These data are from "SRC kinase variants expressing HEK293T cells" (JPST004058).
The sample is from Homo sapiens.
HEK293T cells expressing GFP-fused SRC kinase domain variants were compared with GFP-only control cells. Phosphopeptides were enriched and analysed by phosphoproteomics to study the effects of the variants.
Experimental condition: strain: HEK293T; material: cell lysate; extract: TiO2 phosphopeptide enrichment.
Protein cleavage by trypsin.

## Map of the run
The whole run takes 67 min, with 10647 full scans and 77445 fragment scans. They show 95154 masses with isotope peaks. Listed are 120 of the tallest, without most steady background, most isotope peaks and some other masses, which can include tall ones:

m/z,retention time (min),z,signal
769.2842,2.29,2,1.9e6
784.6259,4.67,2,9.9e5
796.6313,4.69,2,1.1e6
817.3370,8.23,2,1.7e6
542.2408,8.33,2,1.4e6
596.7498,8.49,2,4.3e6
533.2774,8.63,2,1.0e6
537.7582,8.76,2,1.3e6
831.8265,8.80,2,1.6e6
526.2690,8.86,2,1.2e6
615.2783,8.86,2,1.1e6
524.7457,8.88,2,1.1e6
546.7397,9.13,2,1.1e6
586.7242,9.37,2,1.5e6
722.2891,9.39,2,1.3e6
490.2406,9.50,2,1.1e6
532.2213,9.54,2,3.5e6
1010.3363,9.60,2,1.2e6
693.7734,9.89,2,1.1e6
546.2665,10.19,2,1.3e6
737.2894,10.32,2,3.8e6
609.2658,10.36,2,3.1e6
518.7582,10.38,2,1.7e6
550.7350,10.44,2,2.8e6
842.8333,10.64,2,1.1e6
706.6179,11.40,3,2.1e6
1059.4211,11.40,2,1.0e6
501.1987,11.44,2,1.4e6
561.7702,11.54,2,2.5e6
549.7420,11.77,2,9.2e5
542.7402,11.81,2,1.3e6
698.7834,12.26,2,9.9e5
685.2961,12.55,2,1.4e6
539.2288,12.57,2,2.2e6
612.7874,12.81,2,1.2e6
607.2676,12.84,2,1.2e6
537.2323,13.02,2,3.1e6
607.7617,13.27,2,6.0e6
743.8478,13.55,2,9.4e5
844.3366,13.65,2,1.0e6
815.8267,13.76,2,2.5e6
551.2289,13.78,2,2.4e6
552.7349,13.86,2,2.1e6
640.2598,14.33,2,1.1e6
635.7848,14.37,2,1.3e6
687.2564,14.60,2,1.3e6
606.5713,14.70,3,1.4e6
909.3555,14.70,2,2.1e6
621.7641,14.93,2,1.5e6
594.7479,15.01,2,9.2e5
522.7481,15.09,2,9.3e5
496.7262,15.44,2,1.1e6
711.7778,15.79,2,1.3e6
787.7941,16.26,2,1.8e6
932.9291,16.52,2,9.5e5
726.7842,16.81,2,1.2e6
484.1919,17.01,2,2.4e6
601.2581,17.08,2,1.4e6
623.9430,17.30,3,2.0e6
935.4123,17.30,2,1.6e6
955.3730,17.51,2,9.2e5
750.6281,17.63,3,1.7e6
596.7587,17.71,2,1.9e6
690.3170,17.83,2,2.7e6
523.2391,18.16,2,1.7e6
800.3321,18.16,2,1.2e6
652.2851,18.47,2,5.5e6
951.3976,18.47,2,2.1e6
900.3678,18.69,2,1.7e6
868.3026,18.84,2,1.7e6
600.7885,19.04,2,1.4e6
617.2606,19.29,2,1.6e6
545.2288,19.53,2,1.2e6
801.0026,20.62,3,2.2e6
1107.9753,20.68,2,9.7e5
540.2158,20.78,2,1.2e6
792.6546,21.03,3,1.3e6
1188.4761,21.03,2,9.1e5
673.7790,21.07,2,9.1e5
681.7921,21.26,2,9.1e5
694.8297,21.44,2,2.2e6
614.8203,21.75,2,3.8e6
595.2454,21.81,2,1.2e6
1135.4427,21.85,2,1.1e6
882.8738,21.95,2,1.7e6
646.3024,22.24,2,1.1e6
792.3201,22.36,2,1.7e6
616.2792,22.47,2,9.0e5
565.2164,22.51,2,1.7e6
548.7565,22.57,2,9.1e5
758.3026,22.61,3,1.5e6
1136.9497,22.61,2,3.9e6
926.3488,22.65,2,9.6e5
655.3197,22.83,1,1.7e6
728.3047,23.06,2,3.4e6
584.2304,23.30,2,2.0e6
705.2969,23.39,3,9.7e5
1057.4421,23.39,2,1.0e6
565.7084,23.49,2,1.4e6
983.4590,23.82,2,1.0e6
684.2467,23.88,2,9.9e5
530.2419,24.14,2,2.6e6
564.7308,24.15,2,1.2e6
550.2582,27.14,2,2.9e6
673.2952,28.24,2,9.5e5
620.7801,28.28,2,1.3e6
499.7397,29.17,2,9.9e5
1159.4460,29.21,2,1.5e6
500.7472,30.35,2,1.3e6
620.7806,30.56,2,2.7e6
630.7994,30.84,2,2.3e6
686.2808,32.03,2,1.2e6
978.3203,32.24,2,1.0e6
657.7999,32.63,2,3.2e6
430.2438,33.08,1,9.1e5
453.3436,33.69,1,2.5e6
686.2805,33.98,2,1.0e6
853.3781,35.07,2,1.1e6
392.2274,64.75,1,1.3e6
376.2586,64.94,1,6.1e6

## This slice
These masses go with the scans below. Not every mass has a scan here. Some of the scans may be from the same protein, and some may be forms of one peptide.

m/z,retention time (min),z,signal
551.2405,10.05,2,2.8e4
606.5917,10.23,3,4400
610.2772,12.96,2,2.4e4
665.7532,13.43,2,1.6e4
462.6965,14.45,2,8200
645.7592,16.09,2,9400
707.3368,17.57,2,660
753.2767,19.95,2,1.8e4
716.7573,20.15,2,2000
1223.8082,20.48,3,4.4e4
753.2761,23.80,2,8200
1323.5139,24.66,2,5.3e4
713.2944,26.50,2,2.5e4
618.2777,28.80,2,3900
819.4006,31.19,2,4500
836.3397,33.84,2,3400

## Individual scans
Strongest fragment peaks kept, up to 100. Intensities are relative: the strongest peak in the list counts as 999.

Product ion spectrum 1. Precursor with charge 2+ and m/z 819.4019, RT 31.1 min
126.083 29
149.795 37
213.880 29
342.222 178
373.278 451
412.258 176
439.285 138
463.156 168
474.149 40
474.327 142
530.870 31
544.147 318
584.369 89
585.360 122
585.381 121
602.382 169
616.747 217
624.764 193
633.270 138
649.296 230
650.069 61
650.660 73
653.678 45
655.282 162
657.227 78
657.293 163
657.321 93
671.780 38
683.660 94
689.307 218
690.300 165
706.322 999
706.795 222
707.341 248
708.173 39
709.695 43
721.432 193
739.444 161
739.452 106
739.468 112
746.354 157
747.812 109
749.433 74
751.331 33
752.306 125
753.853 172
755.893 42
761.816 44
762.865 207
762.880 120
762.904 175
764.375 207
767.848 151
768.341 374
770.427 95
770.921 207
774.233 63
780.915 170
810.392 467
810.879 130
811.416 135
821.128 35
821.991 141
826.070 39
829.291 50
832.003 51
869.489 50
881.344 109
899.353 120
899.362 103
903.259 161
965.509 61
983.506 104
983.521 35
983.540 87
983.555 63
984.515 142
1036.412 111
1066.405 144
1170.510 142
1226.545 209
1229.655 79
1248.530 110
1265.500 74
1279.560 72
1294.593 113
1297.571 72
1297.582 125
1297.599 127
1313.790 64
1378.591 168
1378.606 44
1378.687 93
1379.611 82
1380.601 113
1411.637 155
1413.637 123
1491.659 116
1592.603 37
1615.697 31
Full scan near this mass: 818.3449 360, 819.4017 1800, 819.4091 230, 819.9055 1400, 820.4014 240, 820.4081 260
Peptide candidates:
  LLNAY[Phospho]DEHQTLLK | 0.99
Source protein: Pre-mRNA-processing factor 39 (PRPF39, Q86UA1)
Peaks accounted for:
ion	m/z
y(11)^2+	706.32
precursor-18^2+	810.39
y(3)	373.28
int. NAY[Phospho]D	544.15
y(10)^2+	649.30
y(9)	1226.55
y(12)^2+	762.87
y(6)-18	721.43
b(4)	412.26
y(12)-18^2+	753.85
y(5)	602.38
b(5)	655.28
y(6)	739.44
b(12)^2+	746.35
y(11)	1411.64
y(4)	474.33
b(10)^2+	633.27
precursor-17^2+	810.88
b(6)-18	752.31
y(10)	1297.58
y(5)-17	585.36
b(7)	899.35
b(12)	1491.66
b(8)	1036.41
b(7)-18	881.34
y(5)-18	584.37
b(10)	1265.50
y(10)-18	1279.56
y(8)-18	965.51
b(11)	1378.61
y(8)	983.52

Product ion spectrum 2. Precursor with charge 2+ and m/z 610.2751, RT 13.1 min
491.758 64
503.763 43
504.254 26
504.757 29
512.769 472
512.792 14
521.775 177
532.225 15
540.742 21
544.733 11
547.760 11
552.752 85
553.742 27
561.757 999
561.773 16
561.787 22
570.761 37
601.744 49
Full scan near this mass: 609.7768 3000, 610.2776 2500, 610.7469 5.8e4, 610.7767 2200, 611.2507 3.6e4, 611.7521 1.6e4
Peptide candidates: not identified

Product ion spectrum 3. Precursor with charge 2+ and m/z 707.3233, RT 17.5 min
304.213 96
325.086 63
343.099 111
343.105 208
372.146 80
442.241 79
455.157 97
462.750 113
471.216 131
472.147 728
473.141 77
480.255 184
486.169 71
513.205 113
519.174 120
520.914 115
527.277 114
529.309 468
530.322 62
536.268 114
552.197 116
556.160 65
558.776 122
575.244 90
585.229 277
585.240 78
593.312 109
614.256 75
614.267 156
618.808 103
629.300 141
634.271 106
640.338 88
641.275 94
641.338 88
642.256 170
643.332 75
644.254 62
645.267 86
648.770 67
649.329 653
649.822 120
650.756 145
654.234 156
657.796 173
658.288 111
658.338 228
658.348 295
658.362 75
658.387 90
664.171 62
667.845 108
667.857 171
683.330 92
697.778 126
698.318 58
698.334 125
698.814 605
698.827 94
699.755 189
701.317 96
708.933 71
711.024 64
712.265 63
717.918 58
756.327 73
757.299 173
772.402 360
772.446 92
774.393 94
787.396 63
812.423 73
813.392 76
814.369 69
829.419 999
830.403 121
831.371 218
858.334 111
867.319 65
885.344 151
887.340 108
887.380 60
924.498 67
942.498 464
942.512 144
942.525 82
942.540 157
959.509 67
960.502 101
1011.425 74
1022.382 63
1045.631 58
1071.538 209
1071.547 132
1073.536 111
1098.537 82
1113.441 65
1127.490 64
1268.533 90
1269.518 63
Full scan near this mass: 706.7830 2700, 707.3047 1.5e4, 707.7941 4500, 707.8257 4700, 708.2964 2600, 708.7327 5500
Peptide candidates:
  VY[Phospho]ELGNEPERK | 0.99
Source protein: AT-rich interactive domain-containing protein 1B (ARID1B, Q8NFD5)
Peaks accounted for:
ion	m/z
y(7)	829.42
b(3)	472.15
precursor-17^2+	698.81
y(4)	529.31
y(8)	942.50
y(6)	772.40
y(5)	658.35
b(4)	585.23
precursor-98^2+	658.34
b(2)	343.11
y(10)^2+	657.80
b(5)	642.26
b(7)	885.34
y(9)	1071.55
y(9)-18^2+	527.28
y(9)^2+	536.27
y(8)-18^2+	462.75
b(10)^2+	634.27
y(5)-18	640.34
y(5)-17	641.34
a(5)	614.26
y(8)-18	924.50
b(7)-18	867.32
precursor-18^2+	698.32

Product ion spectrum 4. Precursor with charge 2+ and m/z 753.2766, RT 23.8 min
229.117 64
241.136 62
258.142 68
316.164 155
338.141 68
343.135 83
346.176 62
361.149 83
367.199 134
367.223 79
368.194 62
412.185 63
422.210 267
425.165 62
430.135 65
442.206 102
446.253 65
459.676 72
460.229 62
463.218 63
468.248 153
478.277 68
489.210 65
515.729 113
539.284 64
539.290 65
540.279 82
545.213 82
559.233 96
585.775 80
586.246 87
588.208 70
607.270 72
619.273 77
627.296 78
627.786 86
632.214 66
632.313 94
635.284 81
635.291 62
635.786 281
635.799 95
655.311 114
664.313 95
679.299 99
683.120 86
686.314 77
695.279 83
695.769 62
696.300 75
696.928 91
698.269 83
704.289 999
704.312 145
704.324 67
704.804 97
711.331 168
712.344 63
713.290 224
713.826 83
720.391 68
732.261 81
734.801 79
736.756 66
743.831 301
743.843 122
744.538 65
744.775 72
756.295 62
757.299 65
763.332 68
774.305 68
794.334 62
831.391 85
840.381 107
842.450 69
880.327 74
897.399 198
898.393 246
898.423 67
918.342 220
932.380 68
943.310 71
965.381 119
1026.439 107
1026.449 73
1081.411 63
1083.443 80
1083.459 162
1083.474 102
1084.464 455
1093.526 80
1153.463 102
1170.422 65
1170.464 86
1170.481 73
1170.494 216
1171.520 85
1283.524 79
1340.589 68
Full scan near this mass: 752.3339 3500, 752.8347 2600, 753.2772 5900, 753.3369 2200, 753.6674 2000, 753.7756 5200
Peptide candidates:
  KESY[Phospho]SVY[Phospho]VY[Phospho]K | 0.20
  KES[Phospho]YSVY[Phospho]VY[Phospho]K | 0.15
Localization is not certain.
Source protein: Histone H2B type F-S (H2BC12L, P57053) (or a close relative), if the peptide is right
Fragments explained for the leading candidate:
ion	m/z
precursor-98^2+	704.29
y(6)	918.34
y(6)^2+	459.68
b(4)	588.21
b(6)	774.31
b(2)	258.14
y(3)	489.21
b(6)-18	756.30

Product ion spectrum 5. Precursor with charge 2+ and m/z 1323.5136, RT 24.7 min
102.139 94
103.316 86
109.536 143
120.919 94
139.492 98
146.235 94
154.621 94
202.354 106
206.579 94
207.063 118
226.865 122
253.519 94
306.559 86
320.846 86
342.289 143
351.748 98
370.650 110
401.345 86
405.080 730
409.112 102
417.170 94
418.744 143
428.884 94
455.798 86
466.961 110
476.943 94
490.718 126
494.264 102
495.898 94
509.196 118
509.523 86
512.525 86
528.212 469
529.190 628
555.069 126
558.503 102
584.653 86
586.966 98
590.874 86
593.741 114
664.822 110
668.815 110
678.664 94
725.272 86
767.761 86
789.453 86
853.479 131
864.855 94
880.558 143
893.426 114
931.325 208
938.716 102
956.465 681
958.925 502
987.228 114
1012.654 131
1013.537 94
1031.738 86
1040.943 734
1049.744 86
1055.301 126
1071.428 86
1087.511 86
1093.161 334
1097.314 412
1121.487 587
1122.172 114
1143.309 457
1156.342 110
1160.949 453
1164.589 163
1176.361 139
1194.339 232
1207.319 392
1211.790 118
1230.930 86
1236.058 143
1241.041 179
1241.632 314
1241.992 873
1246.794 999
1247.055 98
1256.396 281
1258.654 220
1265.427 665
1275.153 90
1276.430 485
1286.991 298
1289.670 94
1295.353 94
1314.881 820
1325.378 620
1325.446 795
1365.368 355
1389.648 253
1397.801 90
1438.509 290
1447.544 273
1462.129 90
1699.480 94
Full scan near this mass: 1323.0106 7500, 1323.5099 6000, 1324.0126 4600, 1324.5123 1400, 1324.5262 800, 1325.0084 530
Peptide candidates: no confident match

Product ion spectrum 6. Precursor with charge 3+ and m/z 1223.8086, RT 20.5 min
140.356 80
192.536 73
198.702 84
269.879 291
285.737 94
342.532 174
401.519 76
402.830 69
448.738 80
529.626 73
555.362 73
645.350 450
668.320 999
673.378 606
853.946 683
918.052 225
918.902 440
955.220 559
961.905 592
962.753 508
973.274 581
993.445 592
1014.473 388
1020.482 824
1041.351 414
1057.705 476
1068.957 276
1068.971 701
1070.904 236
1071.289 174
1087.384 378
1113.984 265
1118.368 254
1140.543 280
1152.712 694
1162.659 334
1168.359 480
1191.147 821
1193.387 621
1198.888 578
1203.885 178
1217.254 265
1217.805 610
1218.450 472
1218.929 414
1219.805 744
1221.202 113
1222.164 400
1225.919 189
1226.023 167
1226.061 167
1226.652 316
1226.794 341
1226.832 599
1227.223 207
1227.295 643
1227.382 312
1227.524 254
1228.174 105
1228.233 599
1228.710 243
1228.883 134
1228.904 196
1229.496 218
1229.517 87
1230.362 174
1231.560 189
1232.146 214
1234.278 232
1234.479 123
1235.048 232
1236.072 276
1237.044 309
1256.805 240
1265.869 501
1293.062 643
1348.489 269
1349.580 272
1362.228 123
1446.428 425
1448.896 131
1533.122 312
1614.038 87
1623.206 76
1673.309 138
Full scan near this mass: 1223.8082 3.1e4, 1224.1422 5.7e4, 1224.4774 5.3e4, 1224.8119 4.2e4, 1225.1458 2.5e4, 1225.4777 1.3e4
Peptide candidates:
  NSC[Carbamidomethyl]QDS[Phospho]EADEETSPGFDEQEDGSSSQTANKPSR | 0.30
  NS[Phospho]C[Carbamidomethyl]QDSEADEETSPGFDEQEDGSSSQTANKPSR | 0.25
Localization is not certain.
Source protein: Poly(ADP-ribose) glycohydrolase (PARG, Q86W56), if the peptide is right
Fragments explained for the leading candidate:
ion	m/z
precursor-98^3+	1191.15
y(20)^2+	1068.97
precursor-18^3+	1217.81
b(12)	1446.43
y(28)^2+	1533.12
y(25)^2+	1349.58
b(10)-98	1118.37
y(23)^2+	1227.52

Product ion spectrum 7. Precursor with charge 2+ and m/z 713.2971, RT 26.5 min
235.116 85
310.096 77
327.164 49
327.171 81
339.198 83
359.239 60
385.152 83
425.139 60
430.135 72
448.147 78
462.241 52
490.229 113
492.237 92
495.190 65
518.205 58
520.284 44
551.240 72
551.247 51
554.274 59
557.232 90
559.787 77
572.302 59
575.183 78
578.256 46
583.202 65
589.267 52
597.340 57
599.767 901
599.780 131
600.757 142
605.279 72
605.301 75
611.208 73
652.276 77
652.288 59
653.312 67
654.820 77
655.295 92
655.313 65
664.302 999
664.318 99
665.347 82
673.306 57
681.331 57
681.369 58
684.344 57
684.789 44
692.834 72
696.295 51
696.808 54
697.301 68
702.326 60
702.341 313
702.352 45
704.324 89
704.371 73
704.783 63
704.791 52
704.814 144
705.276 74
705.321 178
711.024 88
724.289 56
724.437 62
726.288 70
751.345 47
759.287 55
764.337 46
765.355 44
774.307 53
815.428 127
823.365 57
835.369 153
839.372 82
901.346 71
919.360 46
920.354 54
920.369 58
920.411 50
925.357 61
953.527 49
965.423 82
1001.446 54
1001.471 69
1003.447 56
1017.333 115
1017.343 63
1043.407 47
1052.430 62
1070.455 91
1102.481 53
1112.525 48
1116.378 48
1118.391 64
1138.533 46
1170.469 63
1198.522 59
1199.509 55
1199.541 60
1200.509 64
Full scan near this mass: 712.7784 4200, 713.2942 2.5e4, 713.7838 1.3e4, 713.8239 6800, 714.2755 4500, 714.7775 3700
Peptide candidates:
  KES[Phospho]YSVY[Phospho]VYK | 0.70
  KES[Phospho]YSVYVY[Phospho]K | 0.15
  KESYS[Phospho]VY[Phospho]VYK | 0.05
Localization is not certain.
Source protein: Histone H2B type F-S (H2BC12L, P57053) (or a close relative)
Fragments explained for the leading candidate:
ion	m/z
precursor-98^2+	664.30
b(7)	1017.33
b(4)-98	490.23
y(8)-98	1070.46
y(4)	652.28
int. SVY[Phospho]	430.14
y(9)-98 isotope	1200.51
precursor-17^2+	704.78
b(3)	425.14
y(9)-98	1199.51
y(7)	1001.45
b(6)	774.31
b(3)-98	327.16
y(5)	751.35
b(7)-98	919.36

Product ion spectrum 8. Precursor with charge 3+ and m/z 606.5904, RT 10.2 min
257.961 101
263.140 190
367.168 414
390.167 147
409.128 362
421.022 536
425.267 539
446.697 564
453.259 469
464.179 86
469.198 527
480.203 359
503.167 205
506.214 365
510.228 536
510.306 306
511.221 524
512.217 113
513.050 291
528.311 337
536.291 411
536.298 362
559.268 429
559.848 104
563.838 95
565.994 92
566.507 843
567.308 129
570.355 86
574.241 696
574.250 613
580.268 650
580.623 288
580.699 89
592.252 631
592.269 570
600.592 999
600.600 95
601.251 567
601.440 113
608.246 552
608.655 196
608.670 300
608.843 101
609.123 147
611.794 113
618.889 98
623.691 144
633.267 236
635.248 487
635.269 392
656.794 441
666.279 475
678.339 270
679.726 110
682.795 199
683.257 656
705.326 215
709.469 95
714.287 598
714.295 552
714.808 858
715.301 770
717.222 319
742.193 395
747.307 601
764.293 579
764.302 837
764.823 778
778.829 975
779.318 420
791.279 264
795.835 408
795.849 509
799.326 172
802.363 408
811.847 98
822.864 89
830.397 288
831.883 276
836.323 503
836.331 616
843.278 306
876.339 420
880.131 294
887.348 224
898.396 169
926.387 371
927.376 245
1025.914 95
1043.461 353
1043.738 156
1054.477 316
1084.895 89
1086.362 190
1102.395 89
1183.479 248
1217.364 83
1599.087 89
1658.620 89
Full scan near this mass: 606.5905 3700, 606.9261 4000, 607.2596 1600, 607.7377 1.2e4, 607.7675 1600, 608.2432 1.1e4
Peptide candidates:
  RAPQTY[Phospho]EKEEDEDK | 0.99
Source protein: AT-rich interactive domain-containing protein 1B (ARID1B, Q8NFD5)
Peaks accounted for:
ion	m/z
precursor-18^3+	600.59
b(12)^2+	778.83
y(10)^2+	683.26
b(13)^2+	836.33
y(6)	764.29
b(9)^2+	592.27
y(7)^2+	446.70
b(11)^2+	714.30
y(8)^2+	511.22
y(5)	635.25
b(4)	453.26
b(10)^2+	656.79
b(6)-18	779.32
b(5)-18	536.29
b(7)	926.39
y(4)	506.21
b(8)	1054.48
int. EEDE	503.17
b(6)-18^2+	390.17

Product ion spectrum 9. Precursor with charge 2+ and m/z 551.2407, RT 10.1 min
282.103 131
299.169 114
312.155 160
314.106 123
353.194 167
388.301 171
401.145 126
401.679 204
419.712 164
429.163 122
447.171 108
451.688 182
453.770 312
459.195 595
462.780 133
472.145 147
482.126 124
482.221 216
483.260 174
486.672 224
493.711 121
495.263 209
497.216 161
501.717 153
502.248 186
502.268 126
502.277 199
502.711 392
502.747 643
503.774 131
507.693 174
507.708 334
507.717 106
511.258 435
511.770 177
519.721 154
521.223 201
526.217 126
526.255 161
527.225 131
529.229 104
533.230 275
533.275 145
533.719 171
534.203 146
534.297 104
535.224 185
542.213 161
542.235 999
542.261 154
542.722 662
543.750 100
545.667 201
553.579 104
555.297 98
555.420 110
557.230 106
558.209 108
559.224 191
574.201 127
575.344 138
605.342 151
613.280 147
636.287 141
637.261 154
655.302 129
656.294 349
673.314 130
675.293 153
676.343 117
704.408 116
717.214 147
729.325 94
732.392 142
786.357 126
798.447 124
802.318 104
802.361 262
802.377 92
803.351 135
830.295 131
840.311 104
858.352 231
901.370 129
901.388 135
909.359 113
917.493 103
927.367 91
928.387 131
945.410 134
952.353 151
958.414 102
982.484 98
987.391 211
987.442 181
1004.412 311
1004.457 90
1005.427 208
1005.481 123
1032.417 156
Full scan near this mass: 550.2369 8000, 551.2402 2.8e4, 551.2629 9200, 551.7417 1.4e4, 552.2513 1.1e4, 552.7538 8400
Peptide candidates:
  PSDEVY[Phospho]RR | 0.98
Source protein: Pre-mRNA-processing factor 39 (PRPF39, Q86UA1)
Peaks accounted for:
ion	m/z
precursor-18^2+	542.24
precursor-17^2+	542.72
y(6)^2+	459.20
y(7)^2+	502.71
y(4)-17	656.29
y(7)	1004.41
y(5)	802.36
y(7)-17	987.39
y(5)^2+	401.68
precursor-98^2+	502.25
int. EVY[Phospho]	472.15
b(3)-18	282.10
y(4)	673.31
y(4)-18	655.30
b(4)	429.16
y(7)-18^2+	493.71
b(7)-18	909.36
y(3)-17	557.23
b(7)	927.37

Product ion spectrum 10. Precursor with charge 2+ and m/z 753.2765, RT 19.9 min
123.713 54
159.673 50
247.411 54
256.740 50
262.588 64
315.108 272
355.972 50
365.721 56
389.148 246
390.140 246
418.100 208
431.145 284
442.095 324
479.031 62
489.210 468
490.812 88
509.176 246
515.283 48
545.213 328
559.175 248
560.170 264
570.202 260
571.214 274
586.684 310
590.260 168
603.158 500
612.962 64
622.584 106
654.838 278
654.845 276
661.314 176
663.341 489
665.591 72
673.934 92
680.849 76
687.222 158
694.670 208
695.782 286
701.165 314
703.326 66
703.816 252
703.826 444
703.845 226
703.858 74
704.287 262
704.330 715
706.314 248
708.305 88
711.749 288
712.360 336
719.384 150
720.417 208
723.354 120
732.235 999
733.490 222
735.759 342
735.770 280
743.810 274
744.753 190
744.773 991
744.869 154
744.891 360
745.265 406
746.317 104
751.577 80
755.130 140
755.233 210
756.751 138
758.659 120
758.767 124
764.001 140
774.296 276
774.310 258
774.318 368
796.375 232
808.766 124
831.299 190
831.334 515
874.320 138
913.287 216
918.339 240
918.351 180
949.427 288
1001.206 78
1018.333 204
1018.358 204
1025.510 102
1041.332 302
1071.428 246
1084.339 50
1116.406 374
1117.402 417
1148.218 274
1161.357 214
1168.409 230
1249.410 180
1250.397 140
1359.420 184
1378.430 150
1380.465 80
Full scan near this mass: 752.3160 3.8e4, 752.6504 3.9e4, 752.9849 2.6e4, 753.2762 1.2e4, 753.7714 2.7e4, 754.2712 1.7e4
Peptide candidates:
  KESY[Phospho]SVY[Phospho]VY[Phospho]K | 0.98
Source protein: Histone H2B type F-S (H2BC12L, P57053) (or a close relative)
Peaks accounted for:
ion	m/z
y(4)	732.24
y(3)	489.21
b(8) isotope	1117.40
b(8)	1116.41
precursor-98^2+	704.29
b(4)-18	570.20
b(6)	774.31
y(2)	390.14
b(7)^2+	509.18
y(6)	918.34
y(7)	1161.36
precursor-17^2+	744.75
y(5)	831.30
b(9)	1359.42

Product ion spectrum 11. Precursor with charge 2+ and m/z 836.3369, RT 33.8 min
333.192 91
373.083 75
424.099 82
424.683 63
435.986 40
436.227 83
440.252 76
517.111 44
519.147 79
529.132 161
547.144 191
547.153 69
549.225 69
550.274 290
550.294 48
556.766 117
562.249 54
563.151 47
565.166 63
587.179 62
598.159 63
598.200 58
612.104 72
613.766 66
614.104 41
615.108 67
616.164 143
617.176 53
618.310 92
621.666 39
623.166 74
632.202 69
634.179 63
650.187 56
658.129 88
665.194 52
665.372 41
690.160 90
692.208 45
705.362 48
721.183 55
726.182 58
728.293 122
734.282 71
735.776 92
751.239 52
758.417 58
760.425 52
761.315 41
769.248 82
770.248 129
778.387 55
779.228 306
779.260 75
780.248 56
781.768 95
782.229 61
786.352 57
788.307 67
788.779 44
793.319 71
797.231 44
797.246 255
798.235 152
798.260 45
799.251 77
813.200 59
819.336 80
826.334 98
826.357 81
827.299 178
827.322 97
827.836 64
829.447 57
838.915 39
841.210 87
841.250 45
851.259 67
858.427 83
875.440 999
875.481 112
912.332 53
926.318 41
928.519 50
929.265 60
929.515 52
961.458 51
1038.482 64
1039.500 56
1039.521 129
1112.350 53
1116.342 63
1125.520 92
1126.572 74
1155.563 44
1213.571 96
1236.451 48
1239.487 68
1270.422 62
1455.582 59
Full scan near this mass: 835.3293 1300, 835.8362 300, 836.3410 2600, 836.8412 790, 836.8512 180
Peptide candidates:
  SEY[Phospho]SSYPDINFNR | 0.98
Source protein: Poly(ADP-ribose) glycohydrolase (PARG, Q86W56)
Peaks accounted for:
ion	m/z
y(7)	875.44
b(6)-18	779.23
y(4)	550.27
b(6)	797.25
b(4)	547.14
b(4)-18	529.13
b(5)-18	616.16
y(11)^2+	728.29
precursor-18^2+	827.32
y(9)	1125.52
y(7)-17	858.43
y(3)	436.23
a(6)	769.25
a(4)	519.15
y(8)	1038.48
precursor-17^2+	827.84
b(5)	634.18
y(11)	1455.58
y(6)	778.39
b(10)	1236.45

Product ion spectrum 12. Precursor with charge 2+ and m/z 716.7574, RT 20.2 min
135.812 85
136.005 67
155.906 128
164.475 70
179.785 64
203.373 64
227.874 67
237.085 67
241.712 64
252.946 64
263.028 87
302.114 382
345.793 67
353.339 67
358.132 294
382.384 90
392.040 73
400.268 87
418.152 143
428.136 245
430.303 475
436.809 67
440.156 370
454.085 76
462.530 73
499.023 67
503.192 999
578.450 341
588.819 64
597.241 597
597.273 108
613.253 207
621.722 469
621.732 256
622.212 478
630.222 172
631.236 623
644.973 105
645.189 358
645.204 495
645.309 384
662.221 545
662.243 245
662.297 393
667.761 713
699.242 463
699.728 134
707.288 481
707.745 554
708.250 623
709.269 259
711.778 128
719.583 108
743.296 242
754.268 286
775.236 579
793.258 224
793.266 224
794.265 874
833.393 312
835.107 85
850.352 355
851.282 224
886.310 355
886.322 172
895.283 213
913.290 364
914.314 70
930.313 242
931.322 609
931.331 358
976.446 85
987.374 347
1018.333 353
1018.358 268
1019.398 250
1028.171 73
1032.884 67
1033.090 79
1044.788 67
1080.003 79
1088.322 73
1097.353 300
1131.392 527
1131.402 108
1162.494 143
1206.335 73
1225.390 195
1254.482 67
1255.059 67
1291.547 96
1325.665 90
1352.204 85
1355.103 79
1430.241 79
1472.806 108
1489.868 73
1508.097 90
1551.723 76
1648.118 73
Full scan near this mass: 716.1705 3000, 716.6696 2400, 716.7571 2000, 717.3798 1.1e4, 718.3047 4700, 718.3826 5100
Peptide candidates:
  [Acetyl]-MQNSHMDEY[Phospho]R | 0.99
Source protein: Pre-mRNA-processing factor 39 (PRPF39, Q86UA1)
Peaks accounted for:
ion	m/z
b(4)	503.19
precursor-98^2+	667.76
precursor-17^2+	708.25
y(5)-18	775.24
precursor-18^2+	707.75
y(4)	662.22
y(8)	1131.39
y(9)-17^2+	621.72
b(2)	302.11
y(6)-17	913.29
y(4)-17	645.19
b(6)-17	754.27
y(6)	930.31
y(5)	793.26
y(9)^2+	630.22
b(7)	886.32
y(2)	418.15

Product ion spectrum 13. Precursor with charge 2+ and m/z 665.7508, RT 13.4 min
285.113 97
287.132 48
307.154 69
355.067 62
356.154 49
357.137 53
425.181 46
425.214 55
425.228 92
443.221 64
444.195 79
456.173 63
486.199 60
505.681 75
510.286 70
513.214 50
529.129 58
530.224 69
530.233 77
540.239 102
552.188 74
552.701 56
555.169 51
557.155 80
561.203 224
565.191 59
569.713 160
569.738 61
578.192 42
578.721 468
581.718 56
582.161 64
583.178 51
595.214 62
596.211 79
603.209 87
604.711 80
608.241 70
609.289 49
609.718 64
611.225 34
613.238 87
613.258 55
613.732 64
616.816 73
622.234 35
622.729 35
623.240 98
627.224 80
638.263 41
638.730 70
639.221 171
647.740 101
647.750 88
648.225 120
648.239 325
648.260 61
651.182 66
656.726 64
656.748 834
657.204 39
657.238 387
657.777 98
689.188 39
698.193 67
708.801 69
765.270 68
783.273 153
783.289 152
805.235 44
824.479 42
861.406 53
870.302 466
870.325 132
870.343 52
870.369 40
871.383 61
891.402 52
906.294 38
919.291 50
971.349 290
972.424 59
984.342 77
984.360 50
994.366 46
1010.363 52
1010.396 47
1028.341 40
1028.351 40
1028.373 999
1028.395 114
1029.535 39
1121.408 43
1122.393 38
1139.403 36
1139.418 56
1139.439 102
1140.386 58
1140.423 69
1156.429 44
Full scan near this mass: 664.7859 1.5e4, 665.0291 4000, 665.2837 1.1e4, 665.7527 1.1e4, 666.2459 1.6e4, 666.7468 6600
Peptide candidates:
  SSQGTSY[Phospho]DSYR | 0.99
Source protein: Gem-associated protein 4 (GEMIN4, P57678)
Peaks accounted for:
ion	m/z
y(8)	1028.37
precursor-18^2+	656.75
y(9)^2+	578.72
y(6)	870.30
precursor-17^2+	657.24
y(7)	971.35
y(9)-18^2+	569.71
y(5)	783.27
y(4)	540.24
y(8)-18^2+	505.68
b(6)-18	530.22
y(3)	425.21
y(8)-18	1010.36
int. QGT	287.13
y(9)	1156.43
b(8)	906.29
y(9)-17	1139.40
y(10)^2+	622.23

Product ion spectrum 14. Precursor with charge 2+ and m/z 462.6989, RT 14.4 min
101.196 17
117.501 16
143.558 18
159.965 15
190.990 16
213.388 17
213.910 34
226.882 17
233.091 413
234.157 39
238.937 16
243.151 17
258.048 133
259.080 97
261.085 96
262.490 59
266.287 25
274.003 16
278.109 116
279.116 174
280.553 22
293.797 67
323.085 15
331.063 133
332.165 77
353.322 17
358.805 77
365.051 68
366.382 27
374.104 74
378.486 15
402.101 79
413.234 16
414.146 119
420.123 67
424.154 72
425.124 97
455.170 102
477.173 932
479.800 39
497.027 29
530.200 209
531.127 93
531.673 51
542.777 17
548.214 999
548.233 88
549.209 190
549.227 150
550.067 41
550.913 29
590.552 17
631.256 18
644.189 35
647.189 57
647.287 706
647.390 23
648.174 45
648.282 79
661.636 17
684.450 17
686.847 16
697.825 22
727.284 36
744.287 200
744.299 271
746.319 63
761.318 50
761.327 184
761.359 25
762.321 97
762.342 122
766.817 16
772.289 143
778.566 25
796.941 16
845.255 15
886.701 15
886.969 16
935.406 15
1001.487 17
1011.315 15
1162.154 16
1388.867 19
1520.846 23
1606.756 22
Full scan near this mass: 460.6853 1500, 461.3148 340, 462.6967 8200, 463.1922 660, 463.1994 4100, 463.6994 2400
Peptide candidates:
  YNVAY[Phospho]SK | 0.98
Source protein: Poly(ADP-ribose) glycohydrolase (PARG, Q86W56)
Peaks accounted for:
ion	m/z
y(4)	548.21
y(3)	477.17
y(5)	647.29
y(6)-17	744.30
y(4)-18	530.20
y(6)	761.33
int. VAY[Phospho]	414.15
b(2)	278.11
b(2)-17	261.09

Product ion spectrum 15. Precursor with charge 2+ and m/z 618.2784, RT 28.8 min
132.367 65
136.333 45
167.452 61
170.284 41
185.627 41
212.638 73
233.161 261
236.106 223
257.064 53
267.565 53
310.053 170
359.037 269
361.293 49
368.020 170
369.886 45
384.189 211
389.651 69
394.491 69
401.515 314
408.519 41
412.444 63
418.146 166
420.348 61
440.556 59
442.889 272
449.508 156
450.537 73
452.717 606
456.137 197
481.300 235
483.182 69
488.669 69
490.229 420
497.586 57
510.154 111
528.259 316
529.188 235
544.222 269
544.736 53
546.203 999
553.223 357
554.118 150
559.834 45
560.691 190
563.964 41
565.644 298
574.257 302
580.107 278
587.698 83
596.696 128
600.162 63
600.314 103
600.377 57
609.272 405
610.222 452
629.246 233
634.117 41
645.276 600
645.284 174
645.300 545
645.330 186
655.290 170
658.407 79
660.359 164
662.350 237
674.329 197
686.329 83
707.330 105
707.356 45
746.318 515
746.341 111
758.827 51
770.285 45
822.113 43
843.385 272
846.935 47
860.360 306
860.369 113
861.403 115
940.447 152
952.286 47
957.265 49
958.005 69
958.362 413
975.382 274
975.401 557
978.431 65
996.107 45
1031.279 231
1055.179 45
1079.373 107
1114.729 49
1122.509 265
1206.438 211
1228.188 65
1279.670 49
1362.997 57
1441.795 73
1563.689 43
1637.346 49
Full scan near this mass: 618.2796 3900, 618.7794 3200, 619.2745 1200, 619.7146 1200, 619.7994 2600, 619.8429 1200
Peptide candidates:
  LFDNTVGAY[Phospho]R | 0.99
Source protein: Transmembrane protein 223 (TMEM223, A0PJW6)
Peaks accounted for:
ion	m/z
y(4)	546.20
y(5)	645.28
y(8)	975.40
y(6)	746.32
b(4)	490.23
y(8)-17	958.36
precursor-18^2+	609.27
y(9)-17^2+	553.22
b(5)-17	574.26
a(2)	233.16
y(4)-17	529.19
y(2)	418.15
y(7)	860.37

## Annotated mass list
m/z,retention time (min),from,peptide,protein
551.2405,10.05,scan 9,PSDEVY[Phospho]RR,PRPF39
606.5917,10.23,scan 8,RAPQTY[Phospho]EKEEDEDK,ARID1B
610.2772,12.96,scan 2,not assigned,-
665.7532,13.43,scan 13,SSQGTSY[Phospho]DSYR,GEMIN4
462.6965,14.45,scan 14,YNVAY[Phospho]SK,PARG
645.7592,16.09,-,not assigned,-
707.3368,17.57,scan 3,VY[Phospho]ELGNEPERK,ARID1B
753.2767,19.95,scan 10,KESY[Phospho]SVY[Phospho]VY[Phospho]K,H2BC12L (or a close relative)
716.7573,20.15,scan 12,[Acetyl]-MQNSHMDEY[Phospho]R,PRPF39
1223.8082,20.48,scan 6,NSC[Carbamidomethyl]QDS[Phospho]EADEETSPGFDEQEDGSSSQTANKPSR (only a guess),"PARG, if the peptide is right"
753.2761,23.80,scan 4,KESY[Phospho]SVY[Phospho]VY[Phospho]K (only a guess),"H2BC12L (or a close relative), if the peptide is right"
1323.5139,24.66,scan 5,not assigned,-
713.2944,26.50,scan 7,KES[Phospho]YSVY[Phospho]VYK (site uncertain),H2BC12L (or a close relative)
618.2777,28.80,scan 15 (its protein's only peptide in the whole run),LFDNTVGAY[Phospho]R,TMEM223 (rests on one peptide)
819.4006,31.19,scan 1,LLNAY[Phospho]DEHQTLLK,PRPF39
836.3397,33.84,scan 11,SEY[Phospho]SSYPDINFNR,PARG

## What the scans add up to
- Scans 1, 9 and 12: 3 peptides of Pre-mRNA-processing factor 39 (PRPF39, Q86UA1). These scans cover residues 1-10, 147-154 and 587-599 of its 669 residues.
- Scans 3 and 8: 2 peptides of AT-rich interactive domain-containing protein 1B (ARID1B, Q8NFD5). These scans cover residues 1130-1140 and 2060-2073 of its 2319 residues.
- Scans 11 and 14: 2 peptides of Poly(ADP-ribose) glycohydrolase (PARG, Q86W56). These scans cover residues 560-566 and 651-663 of its 976 residues. Scan 6 may belong here too.